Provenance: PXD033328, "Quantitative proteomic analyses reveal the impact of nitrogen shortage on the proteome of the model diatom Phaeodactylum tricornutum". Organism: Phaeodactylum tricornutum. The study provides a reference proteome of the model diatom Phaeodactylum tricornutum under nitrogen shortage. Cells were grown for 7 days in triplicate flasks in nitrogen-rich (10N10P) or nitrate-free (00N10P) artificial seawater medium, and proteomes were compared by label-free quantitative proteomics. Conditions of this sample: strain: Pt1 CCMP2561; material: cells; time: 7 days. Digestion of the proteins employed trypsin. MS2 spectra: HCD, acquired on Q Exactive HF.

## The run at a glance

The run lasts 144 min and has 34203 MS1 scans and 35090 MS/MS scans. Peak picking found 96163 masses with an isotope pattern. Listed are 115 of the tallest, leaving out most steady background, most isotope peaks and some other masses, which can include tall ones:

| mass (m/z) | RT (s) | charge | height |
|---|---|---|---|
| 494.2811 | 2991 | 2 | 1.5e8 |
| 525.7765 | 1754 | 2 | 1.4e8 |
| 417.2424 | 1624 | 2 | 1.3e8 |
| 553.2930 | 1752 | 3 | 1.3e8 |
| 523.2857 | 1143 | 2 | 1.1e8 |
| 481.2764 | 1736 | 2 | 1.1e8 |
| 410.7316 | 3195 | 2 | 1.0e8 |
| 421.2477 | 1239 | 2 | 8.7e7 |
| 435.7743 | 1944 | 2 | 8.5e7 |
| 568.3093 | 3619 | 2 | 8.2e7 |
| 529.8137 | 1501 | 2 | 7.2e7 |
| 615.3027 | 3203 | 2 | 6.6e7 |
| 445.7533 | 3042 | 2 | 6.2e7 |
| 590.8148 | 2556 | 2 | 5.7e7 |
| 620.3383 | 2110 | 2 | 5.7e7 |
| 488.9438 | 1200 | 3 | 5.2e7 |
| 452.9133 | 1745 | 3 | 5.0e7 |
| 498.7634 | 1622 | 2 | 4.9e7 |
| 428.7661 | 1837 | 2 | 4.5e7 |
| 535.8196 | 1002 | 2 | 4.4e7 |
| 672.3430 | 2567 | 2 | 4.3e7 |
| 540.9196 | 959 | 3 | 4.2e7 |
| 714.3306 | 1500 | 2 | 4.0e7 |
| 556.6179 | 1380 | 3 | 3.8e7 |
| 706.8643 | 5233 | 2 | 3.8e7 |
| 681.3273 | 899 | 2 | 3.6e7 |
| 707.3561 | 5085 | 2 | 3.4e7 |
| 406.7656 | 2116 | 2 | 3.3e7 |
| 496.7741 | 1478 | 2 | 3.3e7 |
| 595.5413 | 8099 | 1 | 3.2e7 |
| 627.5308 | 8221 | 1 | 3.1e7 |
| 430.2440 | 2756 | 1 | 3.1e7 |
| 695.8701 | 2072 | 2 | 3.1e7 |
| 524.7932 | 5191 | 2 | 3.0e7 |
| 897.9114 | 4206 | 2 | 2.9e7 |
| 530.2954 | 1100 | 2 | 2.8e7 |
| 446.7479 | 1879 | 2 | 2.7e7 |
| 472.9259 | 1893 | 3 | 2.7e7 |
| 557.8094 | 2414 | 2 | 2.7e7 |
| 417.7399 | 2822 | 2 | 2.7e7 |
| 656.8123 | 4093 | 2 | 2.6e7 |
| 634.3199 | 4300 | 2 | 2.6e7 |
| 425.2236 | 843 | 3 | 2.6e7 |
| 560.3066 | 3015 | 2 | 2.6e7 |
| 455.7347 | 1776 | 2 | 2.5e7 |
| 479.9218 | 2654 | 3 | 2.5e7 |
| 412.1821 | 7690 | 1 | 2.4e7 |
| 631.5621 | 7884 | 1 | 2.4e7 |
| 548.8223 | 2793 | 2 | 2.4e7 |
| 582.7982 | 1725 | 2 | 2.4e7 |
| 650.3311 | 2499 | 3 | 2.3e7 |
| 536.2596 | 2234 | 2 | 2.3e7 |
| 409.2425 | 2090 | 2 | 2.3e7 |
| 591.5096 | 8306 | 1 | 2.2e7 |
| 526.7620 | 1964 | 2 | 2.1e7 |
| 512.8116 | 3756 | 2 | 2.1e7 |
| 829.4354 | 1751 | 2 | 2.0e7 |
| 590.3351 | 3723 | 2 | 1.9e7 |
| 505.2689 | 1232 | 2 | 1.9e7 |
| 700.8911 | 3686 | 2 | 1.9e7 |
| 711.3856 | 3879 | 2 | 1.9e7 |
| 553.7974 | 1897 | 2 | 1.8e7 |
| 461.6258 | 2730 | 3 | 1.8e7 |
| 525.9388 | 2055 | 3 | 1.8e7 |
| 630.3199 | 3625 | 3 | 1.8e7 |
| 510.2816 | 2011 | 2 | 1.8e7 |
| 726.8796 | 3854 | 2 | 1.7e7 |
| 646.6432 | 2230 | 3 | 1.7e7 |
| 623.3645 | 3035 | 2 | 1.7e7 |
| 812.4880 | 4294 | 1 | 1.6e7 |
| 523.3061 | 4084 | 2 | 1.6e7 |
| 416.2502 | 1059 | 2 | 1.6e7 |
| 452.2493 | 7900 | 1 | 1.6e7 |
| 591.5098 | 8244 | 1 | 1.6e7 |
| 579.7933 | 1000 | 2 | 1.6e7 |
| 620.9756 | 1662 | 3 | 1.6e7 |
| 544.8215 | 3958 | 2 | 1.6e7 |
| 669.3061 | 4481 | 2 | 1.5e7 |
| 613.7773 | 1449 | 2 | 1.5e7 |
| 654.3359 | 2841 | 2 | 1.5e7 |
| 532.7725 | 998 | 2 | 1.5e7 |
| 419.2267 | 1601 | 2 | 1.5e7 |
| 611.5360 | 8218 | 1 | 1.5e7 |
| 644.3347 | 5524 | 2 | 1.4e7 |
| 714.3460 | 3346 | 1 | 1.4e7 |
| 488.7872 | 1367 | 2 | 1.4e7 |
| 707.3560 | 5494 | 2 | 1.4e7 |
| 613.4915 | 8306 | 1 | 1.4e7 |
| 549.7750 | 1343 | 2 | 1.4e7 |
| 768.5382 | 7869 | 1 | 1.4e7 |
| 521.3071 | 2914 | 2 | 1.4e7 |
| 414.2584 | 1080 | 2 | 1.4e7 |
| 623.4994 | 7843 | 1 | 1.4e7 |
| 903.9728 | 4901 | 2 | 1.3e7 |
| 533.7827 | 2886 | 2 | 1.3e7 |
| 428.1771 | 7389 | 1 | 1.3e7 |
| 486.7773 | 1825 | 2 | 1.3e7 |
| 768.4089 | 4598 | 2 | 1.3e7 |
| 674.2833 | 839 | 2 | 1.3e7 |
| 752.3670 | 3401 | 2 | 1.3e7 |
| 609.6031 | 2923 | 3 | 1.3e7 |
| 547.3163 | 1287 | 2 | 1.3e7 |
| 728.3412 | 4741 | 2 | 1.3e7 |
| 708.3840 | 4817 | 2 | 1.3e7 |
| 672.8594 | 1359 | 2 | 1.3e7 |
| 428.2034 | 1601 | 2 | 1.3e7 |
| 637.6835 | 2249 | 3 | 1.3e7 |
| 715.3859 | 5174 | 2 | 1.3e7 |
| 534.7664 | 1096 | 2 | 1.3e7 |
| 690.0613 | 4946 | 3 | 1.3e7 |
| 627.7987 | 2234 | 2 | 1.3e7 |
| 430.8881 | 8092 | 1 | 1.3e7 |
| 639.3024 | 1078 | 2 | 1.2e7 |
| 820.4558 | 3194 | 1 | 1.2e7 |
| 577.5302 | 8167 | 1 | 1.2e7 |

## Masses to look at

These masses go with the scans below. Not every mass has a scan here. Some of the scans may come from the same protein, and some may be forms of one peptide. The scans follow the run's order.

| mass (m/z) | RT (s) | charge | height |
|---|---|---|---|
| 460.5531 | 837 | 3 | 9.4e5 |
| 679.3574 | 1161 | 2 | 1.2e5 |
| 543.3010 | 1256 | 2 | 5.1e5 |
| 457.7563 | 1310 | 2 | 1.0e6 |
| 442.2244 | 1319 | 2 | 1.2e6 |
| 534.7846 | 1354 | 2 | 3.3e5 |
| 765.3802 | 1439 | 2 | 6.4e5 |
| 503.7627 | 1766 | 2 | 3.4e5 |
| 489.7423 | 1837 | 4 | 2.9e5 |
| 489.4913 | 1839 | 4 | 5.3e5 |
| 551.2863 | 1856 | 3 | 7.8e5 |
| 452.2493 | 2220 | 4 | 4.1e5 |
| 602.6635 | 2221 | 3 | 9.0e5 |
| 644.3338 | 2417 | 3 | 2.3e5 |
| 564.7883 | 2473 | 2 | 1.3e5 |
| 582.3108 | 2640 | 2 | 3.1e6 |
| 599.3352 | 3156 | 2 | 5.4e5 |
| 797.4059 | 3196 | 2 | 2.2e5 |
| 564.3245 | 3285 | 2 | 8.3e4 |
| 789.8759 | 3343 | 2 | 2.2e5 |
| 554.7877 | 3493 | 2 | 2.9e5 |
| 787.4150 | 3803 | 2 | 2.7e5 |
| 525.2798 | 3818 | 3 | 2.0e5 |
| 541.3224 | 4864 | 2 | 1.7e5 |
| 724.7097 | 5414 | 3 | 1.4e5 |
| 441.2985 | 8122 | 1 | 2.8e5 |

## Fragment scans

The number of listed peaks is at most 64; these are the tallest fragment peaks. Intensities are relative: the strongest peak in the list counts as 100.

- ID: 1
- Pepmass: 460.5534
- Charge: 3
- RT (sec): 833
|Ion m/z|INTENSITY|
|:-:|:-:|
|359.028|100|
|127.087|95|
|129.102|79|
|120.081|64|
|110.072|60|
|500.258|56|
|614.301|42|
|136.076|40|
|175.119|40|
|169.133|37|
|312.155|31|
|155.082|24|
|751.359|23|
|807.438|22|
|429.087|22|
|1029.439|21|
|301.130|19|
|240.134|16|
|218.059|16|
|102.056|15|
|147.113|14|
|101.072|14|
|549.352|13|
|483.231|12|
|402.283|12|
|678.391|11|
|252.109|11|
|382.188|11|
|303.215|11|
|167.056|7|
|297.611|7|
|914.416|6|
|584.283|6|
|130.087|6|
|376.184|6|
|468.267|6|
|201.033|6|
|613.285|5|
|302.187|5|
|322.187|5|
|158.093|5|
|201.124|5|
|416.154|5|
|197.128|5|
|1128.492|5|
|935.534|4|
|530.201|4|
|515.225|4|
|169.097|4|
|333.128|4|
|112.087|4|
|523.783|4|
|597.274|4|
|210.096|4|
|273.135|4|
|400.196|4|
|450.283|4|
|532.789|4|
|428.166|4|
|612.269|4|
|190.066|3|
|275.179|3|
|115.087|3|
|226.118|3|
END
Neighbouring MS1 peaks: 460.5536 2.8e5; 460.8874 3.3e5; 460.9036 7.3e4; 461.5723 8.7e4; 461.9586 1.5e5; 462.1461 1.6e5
Leading candidate: GPPVDYHNPNNR
How sure: 99%
Identified fragments:
ion	m/z
immonium H	110.072
immonium R-NH3	112.087
a2	127.087
immonium Y	136.076
b2	155.082
y1-NH3	158.093
internal-PV-CO	169.133
y1	175.119
internal-PV	197.128
internal-HN	252.109
internal-YH-CO	273.135
internal-YH	301.130
internal-PVD	312.155
y6++	376.184
internal-DYH	416.154
y4-NH3	483.231
y4	500.258
y8++	515.225
internal-DYHN	530.201
y5-NH3	597.274
y10++	613.285
y5	614.301
y6	751.359
y7	914.416
y8	1029.439

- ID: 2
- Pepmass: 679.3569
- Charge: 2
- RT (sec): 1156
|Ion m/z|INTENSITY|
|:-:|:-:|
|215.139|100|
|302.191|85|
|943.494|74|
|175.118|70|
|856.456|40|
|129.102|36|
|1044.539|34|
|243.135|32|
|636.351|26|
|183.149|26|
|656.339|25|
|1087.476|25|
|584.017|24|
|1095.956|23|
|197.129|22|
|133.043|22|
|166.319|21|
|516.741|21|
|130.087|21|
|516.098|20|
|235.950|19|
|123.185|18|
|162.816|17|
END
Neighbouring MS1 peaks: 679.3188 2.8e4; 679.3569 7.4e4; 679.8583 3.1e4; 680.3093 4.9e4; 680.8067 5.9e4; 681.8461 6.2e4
Leading candidate: ELATSSISHASVR
How sure: 99%
Identified fragments:
ion	m/z
y1	175.118
a2	215.139
b2	243.135
y6	656.339
y8	856.456
y9	943.494
y10	1044.539

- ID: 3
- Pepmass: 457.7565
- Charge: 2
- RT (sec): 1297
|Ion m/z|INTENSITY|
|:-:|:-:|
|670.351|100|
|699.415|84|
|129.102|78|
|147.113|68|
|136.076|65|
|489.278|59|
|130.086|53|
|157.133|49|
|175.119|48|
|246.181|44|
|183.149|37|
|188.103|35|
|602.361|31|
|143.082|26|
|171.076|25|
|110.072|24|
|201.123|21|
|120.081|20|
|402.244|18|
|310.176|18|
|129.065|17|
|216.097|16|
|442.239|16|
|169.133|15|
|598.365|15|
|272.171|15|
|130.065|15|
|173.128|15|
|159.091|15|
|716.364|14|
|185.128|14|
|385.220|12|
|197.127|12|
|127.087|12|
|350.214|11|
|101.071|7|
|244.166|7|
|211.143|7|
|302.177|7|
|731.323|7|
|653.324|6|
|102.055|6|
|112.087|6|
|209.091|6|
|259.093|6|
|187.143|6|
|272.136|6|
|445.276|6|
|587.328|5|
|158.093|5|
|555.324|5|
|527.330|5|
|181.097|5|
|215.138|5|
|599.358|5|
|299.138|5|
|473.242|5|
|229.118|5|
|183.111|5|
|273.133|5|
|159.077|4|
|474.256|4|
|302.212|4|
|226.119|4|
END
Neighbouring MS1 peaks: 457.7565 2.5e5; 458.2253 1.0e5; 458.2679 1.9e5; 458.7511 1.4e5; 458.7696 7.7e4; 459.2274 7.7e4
Leading candidate: NTPLSGGIR
How sure: 99%
Identified fragments:
ion	m/z
immonium R-NH3	112.087
y1-NH3	158.093
y1	175.119
a2	188.103
b2	216.097
y7++	350.214
y4-NH3	385.220
y4	402.244
y5	489.278
y6	602.361
y7	699.415

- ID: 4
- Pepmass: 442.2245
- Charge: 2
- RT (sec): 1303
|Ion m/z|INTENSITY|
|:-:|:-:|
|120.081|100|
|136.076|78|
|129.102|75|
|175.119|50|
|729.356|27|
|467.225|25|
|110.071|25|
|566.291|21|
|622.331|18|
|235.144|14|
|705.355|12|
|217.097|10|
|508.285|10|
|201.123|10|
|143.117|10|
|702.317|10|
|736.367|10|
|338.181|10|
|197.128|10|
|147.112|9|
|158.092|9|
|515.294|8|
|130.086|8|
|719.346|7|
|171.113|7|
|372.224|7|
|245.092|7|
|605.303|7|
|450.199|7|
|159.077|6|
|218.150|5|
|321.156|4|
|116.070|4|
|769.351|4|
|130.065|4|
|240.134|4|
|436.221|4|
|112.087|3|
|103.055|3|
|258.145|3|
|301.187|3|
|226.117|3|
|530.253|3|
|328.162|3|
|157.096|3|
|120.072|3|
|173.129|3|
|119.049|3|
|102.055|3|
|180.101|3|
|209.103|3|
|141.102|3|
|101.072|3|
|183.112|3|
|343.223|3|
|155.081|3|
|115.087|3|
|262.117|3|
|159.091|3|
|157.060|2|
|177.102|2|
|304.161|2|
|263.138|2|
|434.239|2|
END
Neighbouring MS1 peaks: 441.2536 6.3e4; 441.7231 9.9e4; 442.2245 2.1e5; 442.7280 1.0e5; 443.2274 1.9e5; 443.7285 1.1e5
Leading candidate: FNNGLYR
How sure: 95%
Identified fragments:
ion	m/z
immonium R-NH3	112.087
immonium F	120.081
immonium Y	136.076
internal-GL-CO	143.117
y1-NH3	158.092
internal-GL	171.113
y1	175.119
b2-NH3	245.092
b2	262.117
y2-NH3	321.156
y2	338.181
y3-NH3	434.239
y4	508.285
y5-NH3	605.303
y5	622.331
y6-NH3	719.346
y6	736.367

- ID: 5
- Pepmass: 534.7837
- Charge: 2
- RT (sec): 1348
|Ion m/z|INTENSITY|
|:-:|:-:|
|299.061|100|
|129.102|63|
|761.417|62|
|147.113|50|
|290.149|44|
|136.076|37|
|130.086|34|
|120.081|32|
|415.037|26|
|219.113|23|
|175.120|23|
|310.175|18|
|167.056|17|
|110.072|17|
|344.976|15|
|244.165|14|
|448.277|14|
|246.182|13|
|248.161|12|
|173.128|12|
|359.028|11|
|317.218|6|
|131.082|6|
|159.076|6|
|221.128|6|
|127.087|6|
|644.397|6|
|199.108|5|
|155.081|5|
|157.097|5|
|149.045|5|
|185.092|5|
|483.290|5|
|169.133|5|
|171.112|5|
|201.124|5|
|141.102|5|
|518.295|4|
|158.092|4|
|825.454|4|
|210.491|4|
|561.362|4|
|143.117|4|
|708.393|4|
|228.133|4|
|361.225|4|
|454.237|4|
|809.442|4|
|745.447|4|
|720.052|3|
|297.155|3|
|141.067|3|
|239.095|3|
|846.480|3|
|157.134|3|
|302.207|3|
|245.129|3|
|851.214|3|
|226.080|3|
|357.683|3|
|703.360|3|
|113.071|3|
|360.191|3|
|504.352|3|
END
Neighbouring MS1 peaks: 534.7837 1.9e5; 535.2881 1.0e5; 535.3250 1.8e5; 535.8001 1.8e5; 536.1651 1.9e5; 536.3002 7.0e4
Leading candidate: GTTTM[Oxidation]ISLTK
How sure: 99%
Identified fragments:
ion	m/z
y1-H2O	129.102
y1-NH3	130.086
a2	131.082
b2-H2O	141.067
y1	147.113
b2	159.076
y2	248.161
y4	448.277
y5	561.362
y6-CH4SO	644.397
y6	708.393
y7-CH4SO	745.447
y7	809.442

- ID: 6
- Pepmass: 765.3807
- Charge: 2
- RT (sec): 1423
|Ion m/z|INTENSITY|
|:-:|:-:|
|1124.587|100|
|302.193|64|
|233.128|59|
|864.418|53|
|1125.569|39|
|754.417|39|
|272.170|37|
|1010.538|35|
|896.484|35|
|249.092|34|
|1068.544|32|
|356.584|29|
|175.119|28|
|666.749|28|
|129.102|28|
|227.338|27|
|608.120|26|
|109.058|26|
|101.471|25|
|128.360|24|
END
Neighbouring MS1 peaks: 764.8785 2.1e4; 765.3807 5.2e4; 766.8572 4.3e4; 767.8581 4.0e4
Leading candidate: SGPYGGNAASGGPIAPR as its M+1 isotope
How sure: 90%
Identified fragments:
ion	m/z
y1	175.119
y2	272.170
y8	754.417
y10	896.484
y11	1010.538
y13	1124.587

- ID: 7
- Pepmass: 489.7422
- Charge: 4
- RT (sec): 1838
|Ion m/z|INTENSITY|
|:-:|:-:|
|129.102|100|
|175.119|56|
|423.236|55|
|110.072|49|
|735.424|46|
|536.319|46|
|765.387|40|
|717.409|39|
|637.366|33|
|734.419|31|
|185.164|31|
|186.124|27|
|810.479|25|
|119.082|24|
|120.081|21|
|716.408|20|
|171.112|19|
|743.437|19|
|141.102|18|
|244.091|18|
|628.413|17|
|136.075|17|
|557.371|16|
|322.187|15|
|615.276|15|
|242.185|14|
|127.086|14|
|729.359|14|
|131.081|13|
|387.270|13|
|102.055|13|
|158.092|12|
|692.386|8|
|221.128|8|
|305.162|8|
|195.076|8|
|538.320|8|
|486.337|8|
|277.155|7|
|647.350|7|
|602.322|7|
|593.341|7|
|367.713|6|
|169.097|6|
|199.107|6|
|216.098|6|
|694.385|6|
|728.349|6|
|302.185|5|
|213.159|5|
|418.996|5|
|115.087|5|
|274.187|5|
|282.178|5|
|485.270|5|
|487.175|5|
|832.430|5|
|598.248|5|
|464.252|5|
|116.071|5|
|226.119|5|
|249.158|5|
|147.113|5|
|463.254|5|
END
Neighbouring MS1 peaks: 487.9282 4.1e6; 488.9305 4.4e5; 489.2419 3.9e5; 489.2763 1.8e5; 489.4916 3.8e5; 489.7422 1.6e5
Leading candidate: TQSAEGHFSEHDAAVLVR as its M+2 isotope
How sure: 90%
Identified fragments:
ion	m/z
immonium E	102.055
immonium H	110.072
immonium F	120.081
y1-NH3	158.092
y1	175.119
y2	274.187
y3	387.270
y4	486.337
y5	557.371
y6	628.413
y7	743.437

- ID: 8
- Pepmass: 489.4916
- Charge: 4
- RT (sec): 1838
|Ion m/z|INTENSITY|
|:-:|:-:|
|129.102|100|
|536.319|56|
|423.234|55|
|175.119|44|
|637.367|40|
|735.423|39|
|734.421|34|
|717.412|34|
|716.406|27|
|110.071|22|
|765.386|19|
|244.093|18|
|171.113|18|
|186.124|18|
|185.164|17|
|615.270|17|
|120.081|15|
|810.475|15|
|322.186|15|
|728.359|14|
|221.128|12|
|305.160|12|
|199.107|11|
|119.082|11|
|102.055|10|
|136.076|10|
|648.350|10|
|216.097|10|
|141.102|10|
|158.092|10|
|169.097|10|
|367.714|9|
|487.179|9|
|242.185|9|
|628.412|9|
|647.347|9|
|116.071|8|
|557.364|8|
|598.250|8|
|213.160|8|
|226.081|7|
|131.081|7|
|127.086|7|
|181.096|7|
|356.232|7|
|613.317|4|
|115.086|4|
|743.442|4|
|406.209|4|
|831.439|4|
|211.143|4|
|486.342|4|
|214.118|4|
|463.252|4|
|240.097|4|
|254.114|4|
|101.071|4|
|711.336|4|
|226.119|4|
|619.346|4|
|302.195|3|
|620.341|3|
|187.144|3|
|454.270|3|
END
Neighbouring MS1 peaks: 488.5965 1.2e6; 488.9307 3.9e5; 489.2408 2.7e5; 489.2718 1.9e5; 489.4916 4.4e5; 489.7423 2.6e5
Leading candidate: TQSAEGHFSEHDAAVLVR as its M+1 isotope
How sure: 60%
Identified fragments:
ion	m/z
immonium Q	101.071
immonium E	102.055
immonium H	110.071
immonium F	120.081
y1-NH3	158.092
y1	175.119
y4	486.342
y11-H2O++	613.317
y6	628.412
y7	743.442

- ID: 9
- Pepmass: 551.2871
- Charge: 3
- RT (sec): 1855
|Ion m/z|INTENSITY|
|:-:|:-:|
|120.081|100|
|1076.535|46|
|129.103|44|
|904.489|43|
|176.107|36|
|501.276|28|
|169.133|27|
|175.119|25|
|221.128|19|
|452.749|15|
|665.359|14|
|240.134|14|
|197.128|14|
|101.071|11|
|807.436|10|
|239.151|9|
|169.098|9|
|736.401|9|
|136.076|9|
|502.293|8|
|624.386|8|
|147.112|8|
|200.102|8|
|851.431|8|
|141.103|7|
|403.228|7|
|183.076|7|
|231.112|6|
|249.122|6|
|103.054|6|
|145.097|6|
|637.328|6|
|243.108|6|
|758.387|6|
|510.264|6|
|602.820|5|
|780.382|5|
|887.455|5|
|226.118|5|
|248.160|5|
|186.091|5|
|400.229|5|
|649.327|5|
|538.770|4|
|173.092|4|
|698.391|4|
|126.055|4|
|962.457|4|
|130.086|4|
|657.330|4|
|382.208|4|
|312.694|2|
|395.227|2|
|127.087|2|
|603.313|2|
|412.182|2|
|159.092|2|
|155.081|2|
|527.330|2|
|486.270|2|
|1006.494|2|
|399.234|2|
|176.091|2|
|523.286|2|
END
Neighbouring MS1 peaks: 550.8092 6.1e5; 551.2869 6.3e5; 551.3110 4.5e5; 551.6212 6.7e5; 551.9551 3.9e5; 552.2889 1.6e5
Leading candidate: FTAQKPQADYVIDR
How sure: 99%
Identified fragments:
ion	m/z
immonium Q	101.071
immonium F	120.081
immonium Y	136.076
y1	175.119
a2	221.128
b2-H2O	231.112
b2	249.122
y3	403.228
internal-PQAD	412.182
y4	502.293
y9++	538.770
y10++	602.820
y5	665.359
y6	780.382
y7	851.431
y8-NH3	962.457
y9	1076.535

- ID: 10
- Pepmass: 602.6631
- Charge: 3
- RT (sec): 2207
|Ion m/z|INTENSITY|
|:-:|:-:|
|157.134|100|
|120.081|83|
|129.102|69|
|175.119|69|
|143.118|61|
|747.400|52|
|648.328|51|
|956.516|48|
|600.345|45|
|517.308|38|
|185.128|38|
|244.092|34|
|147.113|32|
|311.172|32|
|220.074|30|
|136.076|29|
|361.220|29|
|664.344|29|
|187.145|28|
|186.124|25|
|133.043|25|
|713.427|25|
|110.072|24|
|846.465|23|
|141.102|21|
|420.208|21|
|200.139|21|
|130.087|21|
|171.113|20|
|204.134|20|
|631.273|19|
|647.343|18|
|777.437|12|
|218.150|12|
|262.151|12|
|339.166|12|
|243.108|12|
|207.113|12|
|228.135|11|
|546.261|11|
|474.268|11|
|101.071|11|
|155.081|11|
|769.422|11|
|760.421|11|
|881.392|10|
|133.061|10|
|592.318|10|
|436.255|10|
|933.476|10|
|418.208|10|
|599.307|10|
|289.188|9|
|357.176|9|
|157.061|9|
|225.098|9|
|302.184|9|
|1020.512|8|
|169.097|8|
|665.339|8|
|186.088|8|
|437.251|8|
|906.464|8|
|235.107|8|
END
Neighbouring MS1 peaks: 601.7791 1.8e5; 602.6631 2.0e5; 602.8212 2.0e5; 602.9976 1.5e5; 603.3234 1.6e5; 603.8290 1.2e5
Leading candidate: IKQDHPDVIIGAVTDGK
How sure: 90%
Identified fragments:
ion	m/z
immonium Q	101.071
immonium H	110.072
y1-H2O	129.102
y1-NH3	130.087
y1	147.113
y2-H2O	186.124
y2	204.134
y4	420.208
y9++	437.251
y7	647.343
y8	760.421
b8	933.476
Probable co-eluting peptide: AIDQIM[Oxidation]GVSVR [z=2] - y1 175.119, b2 185.128, y3 361.220, y5 517.308, y6 664.344, y9 1020.512

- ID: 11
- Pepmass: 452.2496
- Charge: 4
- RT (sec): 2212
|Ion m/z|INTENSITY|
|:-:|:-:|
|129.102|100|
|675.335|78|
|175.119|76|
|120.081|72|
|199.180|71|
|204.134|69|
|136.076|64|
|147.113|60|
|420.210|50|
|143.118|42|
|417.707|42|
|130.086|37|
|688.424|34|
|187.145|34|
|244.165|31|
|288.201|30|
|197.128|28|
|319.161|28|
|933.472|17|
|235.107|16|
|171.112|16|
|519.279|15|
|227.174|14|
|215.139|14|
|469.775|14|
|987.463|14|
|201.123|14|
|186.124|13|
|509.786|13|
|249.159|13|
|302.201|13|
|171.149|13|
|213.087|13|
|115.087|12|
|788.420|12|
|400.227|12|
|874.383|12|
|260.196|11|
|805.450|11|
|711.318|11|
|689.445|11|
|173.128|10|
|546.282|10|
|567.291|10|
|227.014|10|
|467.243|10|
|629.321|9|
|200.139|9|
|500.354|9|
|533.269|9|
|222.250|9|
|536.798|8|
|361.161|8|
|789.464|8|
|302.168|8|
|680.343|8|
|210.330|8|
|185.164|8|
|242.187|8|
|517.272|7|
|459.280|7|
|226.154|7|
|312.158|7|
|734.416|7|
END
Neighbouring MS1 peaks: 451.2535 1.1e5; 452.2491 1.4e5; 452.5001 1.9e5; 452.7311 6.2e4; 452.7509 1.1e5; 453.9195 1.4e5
The same neutral mass as scan 10, in a different charge state and at about the same time. Shared peaks include that scan's b8, y1, y2 and y4.
Leading candidate: IKQDHPDVIIGAVTDGK
How sure: 99%
Identified fragments:
ion	m/z
y1-H2O	129.102
y1-NH3	130.086
y1	147.113
y2-H2O	186.124
y2	204.134
b2	242.187
internal-PDV	312.158
y3	319.161
b7++	417.707
y4	420.210
b8++	467.243
y5	519.279
y7-H2O	629.321
b8	933.472

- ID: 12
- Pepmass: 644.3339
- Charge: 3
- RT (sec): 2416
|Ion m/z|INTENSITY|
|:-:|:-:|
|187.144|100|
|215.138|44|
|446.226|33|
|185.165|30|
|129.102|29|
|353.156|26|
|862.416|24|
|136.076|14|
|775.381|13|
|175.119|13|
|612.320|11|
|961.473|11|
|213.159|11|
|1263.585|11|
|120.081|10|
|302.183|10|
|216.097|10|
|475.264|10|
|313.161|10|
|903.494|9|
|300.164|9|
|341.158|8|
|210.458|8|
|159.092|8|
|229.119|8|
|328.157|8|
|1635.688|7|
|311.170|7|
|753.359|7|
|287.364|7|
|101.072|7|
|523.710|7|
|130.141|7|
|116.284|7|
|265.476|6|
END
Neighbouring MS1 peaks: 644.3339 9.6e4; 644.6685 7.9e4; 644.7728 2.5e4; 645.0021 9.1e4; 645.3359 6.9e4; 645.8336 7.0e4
Leading candidate: TILVELDDEKYHQTAR
How sure: 90%
Identified fragments:
ion	m/z
immonium Q	101.072
immonium Y	136.076
y1	175.119
a2	187.144
b2	215.138
y4	475.264
y5	612.320
y6	775.381
y7	903.494

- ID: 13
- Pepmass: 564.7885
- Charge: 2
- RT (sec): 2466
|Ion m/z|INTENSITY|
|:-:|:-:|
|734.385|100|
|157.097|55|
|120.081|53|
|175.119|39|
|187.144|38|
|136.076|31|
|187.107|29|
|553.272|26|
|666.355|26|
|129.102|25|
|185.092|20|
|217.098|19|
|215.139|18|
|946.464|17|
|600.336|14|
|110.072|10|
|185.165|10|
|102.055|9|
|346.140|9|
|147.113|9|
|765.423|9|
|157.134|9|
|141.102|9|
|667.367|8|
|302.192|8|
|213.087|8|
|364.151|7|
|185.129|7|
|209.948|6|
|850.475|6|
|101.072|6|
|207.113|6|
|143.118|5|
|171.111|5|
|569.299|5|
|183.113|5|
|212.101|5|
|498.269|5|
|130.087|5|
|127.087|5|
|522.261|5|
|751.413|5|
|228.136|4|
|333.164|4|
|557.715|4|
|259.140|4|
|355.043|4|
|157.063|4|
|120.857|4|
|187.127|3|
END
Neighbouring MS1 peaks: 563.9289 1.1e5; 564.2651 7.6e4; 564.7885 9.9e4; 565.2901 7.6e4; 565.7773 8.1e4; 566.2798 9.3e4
Leading candidate: FSEVISAYGR
How sure: 99%
Identified fragments:
ion	m/z
immonium E	102.055
immonium F	120.081
immonium Y	136.076
y1	175.119
a2	207.113
b2-H2O	217.098
b3-H2O	346.140
b3	364.151
y5	553.272
y6	666.355
y7	765.423

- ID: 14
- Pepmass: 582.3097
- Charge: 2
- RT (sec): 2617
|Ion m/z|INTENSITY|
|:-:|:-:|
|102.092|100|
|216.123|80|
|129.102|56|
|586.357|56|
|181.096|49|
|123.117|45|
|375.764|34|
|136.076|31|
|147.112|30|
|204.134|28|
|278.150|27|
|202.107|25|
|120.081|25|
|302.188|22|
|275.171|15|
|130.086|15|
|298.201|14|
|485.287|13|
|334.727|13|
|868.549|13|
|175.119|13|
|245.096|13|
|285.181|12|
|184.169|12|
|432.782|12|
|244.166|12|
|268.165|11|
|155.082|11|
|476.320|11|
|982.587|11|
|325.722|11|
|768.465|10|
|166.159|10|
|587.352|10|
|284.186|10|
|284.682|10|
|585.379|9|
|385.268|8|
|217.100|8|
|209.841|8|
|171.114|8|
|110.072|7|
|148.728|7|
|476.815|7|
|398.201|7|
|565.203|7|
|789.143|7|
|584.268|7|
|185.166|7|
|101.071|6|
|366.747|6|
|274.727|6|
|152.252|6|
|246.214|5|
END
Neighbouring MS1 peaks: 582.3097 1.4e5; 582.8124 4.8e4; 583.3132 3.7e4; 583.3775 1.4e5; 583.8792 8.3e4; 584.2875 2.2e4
Leading candidate: M[Oxidation]PGLYPTLAGK
How sure: 98%
Identified fragments:
ion	m/z
y1-H2O	129.102
y1-NH3	130.086
immonium Y	136.076
y1	147.112
b2-CH4SO	181.096
y2	204.134
a2	217.100
b2	245.096
y3	275.171
y6	586.357

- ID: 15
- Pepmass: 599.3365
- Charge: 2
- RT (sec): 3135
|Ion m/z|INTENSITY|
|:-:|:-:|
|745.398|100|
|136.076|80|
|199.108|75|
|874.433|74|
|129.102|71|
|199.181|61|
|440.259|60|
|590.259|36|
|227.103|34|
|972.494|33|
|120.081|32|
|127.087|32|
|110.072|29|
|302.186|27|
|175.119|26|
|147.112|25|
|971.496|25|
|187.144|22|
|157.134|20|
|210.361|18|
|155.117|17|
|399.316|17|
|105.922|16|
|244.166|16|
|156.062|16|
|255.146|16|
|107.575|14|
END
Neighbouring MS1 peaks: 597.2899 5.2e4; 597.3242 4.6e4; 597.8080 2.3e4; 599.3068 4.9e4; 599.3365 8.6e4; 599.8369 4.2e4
Leading candidate: LLPEGFTPAPR
How sure: 99%
Identified fragments:
ion	m/z
immonium F	120.081
y1	175.119
a2	199.181
y2-NH3	255.146
y4	440.259
y7	745.398
y8	874.433
y9	971.496

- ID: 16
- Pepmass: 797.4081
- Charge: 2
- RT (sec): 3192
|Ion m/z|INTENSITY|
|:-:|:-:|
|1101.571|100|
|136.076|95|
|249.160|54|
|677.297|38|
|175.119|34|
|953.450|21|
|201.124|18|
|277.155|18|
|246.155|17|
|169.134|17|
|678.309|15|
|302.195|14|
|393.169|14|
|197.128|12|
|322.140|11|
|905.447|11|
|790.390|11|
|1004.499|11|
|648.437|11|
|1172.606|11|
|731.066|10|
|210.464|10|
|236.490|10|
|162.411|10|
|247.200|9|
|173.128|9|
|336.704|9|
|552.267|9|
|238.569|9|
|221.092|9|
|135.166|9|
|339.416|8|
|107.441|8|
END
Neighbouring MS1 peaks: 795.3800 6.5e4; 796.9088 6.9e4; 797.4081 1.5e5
Leading candidate: VTGYAPVQSETVWR as its M+1 isotope
How sure: 90%
Identified fragments:
ion	m/z
immonium Y	136.076
internal-PV-CO	169.134
a2	173.128
y1	175.119
internal-PV	197.128
b2	201.124
internal-GY	221.092
internal-TGY	322.140
y7	905.447
y9	1101.571
y10	1172.606

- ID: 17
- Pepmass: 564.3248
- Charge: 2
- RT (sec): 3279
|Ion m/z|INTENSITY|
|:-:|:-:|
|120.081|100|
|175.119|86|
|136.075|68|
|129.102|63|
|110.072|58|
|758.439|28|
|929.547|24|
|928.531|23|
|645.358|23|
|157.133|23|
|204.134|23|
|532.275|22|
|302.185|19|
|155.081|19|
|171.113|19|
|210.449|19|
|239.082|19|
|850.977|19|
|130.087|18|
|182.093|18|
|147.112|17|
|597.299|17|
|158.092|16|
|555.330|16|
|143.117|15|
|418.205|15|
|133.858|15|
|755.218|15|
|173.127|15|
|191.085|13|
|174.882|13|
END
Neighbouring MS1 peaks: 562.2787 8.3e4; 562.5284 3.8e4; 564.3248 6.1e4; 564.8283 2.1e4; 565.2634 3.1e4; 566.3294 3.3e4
Leading candidate: QAAVLILEDR
How sure: 99%
Identified fragments:
ion	m/z
y1-NH3	158.092
y1	175.119
b2-H2O	182.093
y4	532.275
parent-H2O++	555.330
y5	645.358
y6	758.439
y8	928.531

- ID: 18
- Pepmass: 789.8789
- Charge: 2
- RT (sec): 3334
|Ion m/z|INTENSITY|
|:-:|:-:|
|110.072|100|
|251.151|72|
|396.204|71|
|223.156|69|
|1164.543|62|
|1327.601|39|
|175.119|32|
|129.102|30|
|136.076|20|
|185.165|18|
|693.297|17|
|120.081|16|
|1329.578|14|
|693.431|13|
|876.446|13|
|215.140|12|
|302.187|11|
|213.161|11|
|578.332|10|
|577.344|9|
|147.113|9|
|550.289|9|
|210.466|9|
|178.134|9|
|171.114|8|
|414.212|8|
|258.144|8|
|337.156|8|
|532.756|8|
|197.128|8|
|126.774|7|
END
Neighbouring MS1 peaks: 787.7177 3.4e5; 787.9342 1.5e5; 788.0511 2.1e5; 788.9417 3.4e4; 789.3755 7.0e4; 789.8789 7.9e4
Leading candidate: HLYPEC[Carbamidomethyl]VEVFER as its M+1 isotope
How sure: 70%
Identified fragments:
ion	m/z
immonium H	110.072
immonium F	120.081
immonium Y	136.076
y1	175.119
a2	223.156
b2	251.151
b3-H2O	396.204
b3	414.212
y4	550.289
y9	1164.543
y10	1327.601

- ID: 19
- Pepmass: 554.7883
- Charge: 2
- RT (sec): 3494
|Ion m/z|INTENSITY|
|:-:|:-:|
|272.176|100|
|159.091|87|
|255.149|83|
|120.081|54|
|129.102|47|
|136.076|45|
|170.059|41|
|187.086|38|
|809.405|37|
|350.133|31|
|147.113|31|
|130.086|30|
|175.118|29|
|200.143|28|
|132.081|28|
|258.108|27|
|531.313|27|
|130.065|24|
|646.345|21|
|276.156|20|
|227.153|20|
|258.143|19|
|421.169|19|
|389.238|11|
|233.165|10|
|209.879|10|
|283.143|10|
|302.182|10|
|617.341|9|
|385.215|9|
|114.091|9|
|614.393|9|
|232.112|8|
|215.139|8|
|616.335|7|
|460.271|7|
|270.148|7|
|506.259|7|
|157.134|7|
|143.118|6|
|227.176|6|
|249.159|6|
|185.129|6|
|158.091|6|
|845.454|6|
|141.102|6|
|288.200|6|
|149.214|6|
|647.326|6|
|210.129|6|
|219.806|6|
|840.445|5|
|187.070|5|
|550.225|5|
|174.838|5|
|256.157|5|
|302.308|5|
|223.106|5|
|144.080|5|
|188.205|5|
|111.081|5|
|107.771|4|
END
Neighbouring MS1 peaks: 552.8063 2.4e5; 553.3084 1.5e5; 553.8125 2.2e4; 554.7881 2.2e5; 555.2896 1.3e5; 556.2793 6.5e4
Leading candidate: WIYDAALEK
How sure: 99%
Identified fragments:
ion	m/z
y1-H2O	129.102
y1-NH3	130.086
immonium Y	136.076
y1	147.113
immonium W	159.091
internal-DAA	258.108
y2-H2O	258.143
a2	272.176
y2	276.156
internal-YDA	350.133
y3	389.238
internal-YDAA	421.169
y4	460.271
y5	531.313
y6	646.345
y7	809.405

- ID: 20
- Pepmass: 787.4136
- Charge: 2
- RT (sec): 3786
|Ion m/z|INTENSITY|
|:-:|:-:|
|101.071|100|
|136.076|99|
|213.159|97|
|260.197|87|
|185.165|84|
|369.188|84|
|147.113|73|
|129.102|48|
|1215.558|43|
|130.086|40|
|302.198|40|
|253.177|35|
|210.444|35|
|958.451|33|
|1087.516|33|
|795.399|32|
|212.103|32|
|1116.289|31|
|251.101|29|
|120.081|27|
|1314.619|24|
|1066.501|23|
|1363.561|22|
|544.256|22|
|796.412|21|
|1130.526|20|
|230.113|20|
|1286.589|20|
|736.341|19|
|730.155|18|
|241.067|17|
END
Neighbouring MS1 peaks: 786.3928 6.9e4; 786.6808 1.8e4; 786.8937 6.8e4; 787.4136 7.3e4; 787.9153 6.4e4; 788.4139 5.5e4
Leading candidate: RPDPTDLYEQVLK
How sure: 99%
Identified fragments:
ion	m/z
immonium Q	101.071
y1-H2O	129.102
y1-NH3	130.086
immonium Y	136.076
y1	147.113
internal-VL-CO	185.165
internal-VL	213.159
y2	260.197
b3	369.188
b9++	544.256
b7	795.399
b8	958.451
b9	1087.516
b10	1215.558
b11	1314.619

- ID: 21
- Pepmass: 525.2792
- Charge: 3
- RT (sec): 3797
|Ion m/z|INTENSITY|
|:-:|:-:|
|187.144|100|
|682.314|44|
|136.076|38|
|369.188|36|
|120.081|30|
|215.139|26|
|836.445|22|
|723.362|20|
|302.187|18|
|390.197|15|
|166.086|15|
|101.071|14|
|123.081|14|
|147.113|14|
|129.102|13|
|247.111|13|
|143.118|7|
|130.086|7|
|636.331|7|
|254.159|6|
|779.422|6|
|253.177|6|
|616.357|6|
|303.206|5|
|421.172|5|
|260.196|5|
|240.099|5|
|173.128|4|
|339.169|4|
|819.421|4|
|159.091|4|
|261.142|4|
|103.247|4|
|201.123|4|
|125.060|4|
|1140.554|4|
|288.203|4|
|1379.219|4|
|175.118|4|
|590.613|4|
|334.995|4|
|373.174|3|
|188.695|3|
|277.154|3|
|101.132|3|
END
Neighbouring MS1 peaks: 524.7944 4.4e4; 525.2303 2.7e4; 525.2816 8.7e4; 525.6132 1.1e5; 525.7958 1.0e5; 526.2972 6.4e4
The same neutral mass as scan 20, at another charge and at about the same time. Recurring here: that scan's b3, y1 and y2.
Leading candidate: RPDPTDLYEQVLK
How sure: 99%
Identified fragments:
ion	m/z
immonium Q	101.071
y1-H2O	129.102
y1-NH3	130.086
immonium Y	136.076
y1	147.113
b2	254.159
y2	260.196
b3	369.188
internal-YEQ	421.172
y5	616.357
b6	682.314
y6	779.422

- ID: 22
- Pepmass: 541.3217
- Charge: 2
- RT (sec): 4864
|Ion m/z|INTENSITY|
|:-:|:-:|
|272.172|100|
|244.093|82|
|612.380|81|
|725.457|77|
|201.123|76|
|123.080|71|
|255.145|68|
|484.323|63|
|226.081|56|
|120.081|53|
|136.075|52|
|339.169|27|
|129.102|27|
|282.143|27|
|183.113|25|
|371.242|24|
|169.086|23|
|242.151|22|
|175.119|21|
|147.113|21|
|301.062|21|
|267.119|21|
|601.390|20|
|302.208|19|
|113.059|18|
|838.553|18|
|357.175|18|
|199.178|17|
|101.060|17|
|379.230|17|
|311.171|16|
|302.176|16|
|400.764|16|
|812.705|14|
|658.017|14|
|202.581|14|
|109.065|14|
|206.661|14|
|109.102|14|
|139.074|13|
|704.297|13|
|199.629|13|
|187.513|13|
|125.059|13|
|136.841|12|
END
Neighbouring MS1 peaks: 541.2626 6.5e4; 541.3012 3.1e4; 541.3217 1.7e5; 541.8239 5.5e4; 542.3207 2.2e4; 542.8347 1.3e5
Leading candidate: ENLLQLVPR
How sure: 99%
Identified fragments:
ion	m/z
y1	175.119
b2-H2O	226.081
internal-LQ	242.151
b2	244.093
y2-NH3	255.145
y2	272.172
b3-H2O	339.169
b3	357.175
y3	371.242
y4	484.323
y5	612.380
y6	725.457
y7	838.553

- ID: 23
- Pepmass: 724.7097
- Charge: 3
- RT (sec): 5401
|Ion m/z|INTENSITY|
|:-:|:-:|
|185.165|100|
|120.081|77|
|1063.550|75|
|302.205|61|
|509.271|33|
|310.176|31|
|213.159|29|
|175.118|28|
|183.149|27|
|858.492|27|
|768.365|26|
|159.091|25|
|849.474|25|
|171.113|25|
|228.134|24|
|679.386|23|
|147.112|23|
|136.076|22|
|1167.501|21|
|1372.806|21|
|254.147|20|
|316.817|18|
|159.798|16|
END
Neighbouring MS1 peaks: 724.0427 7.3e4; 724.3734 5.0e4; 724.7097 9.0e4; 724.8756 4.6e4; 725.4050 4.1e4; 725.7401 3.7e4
Leading candidate: VIDTPITEM[Oxidation]GFTGLAVGAAYK as its M+2 isotope
How sure: 90%
Identified fragments:
ion	m/z
immonium F	120.081
immonium Y	136.076
y1	147.112
internal-GL	171.113
a2	185.165
b2	213.159
internal-AVG	228.134
y2	310.176
y5	509.271
y9	849.474

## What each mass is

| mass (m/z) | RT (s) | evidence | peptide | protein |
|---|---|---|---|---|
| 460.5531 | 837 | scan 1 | GPPVDYHNPNNR | Uncharacterized protein (B7FYJ4) |
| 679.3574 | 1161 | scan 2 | ELATSSISHASVR | Uncharacterized protein (B7FR38) |
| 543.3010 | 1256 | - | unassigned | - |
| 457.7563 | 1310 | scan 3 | NTPLSGGIR | Uncharacterized protein (B7FYJ4) |
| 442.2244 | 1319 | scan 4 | FNNGLYR | psbU |
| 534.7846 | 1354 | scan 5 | GTTTM[Oxidation]ISLTK | ER membrane protein complex subunit 1 (B5Y4Q1) |
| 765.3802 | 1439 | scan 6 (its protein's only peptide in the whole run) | SGPYGGNAASGGPIAPR as its M+1 isotope | Uncharacterized protein (B7G9U8) (rests on one peptide) |
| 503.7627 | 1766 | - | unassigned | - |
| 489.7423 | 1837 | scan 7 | TQSAEGHFSEHDAAVLVR as its M+2 isotope | Uncharacterized protein (B7FR38) |
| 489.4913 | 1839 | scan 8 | TQSAEGHFSEHDAAVLVR as its M+1 isotope (uncertain) | Uncharacterized protein (B7FR38), if the peptide is right |
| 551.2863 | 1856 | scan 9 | FTAQKPQADYVIDR | psbU |
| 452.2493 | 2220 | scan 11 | IKQDHPDVIIGAVTDGK | Haloacid dehalogenase-like hydrolase (B7G5D1) |
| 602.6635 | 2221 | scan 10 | IKQDHPDVIIGAVTDGK | Haloacid dehalogenase-like hydrolase (B7G5D1) |
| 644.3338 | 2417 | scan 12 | TILVELDDEKYHQTAR | Haloacid dehalogenase-like hydrolase (B7G5D1) |
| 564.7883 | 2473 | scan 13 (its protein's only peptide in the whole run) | FSEVISAYGR | Phosphatase PP2A regulatory subunit A/Splicing factor 3B subunit 1-like HEAT repeat domain-containing protein (B7GAI2) (rests on one peptide) |
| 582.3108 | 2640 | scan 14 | M[Oxidation]PGLYPTLAGK | psbU |
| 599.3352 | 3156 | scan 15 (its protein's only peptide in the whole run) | LLPEGFTPAPR | Ribosomal protein L46 N-terminal domain-containing protein (A0A8J9X747) (rests on one peptide) |
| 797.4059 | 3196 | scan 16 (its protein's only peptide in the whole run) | VTGYAPVQSETVWR as its M+1 isotope | VPS37 C-terminal domain-containing protein (A0A8J9X806) (rests on one peptide) |
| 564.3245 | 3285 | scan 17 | QAAVLILEDR | ER membrane protein complex subunit 1 (B5Y4Q1) |
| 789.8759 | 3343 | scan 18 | HLYPEC[Carbamidomethyl]VEVFER as its M+1 isotope (uncertain) | Haloacid dehalogenase-like hydrolase (B7G5D1), if the peptide is right |
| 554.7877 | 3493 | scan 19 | WIYDAALEK | Haloacid dehalogenase-like hydrolase (B7G5D1) |
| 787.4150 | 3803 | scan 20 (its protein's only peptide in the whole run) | RPDPTDLYEQVLK | Uncharacterized protein (A0A8J9TBB1) (rests on one peptide) |
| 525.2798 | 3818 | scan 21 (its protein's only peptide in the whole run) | RPDPTDLYEQVLK | Uncharacterized protein (A0A8J9TBB1) (rests on one peptide) |
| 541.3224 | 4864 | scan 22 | ENLLQLVPR | ER membrane protein complex subunit 1 (B5Y4Q1) |
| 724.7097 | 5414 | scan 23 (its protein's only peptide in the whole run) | VIDTPITEM[Oxidation]GFTGLAVGAAYK as its M+2 isotope | Pyruvate dehydrogenase E1 component subunit beta (A0A8J9T1Q3) (rests on one peptide) |
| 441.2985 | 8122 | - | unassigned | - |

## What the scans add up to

- Scans 1 and 3: 2 peptides of Uncharacterized protein (PHATRDRAFT_45689, B7FYJ4). These scans cover residues 445-453 and 502-513 of its 686 residues.
- Scans 2 and 7: 2 peptides of Uncharacterized protein (PHATRDRAFT_25067, B7FR38). These scans cover residues 198-215 and 376-388 of its 566 residues. Scan 8 may belong here too.
- Scans 4, 9 and 14: 3 peptides of Photosystem II extrinsic protein U, chloroplastic (psbU, Q84XB6). These scans cover residues 84-94 and 128-148 of its 148 residues.
- Scans 5, 17 and 22: 3 peptides of ER membrane protein complex subunit 1 (PHATR_43900, B5Y4Q1). These scans cover residues 262-271, 313-321 and 465-474 of its 882 residues.
- Scans 10, 11, 12 and 19: 3 peptides of Haloacid dehalogenase-like hydrolase (PHATRDRAFT_47922, B7G5D1). These scans cover residues 210-226, 271-279 and 324-339 of its 394 residues. Scan 18 may belong here too.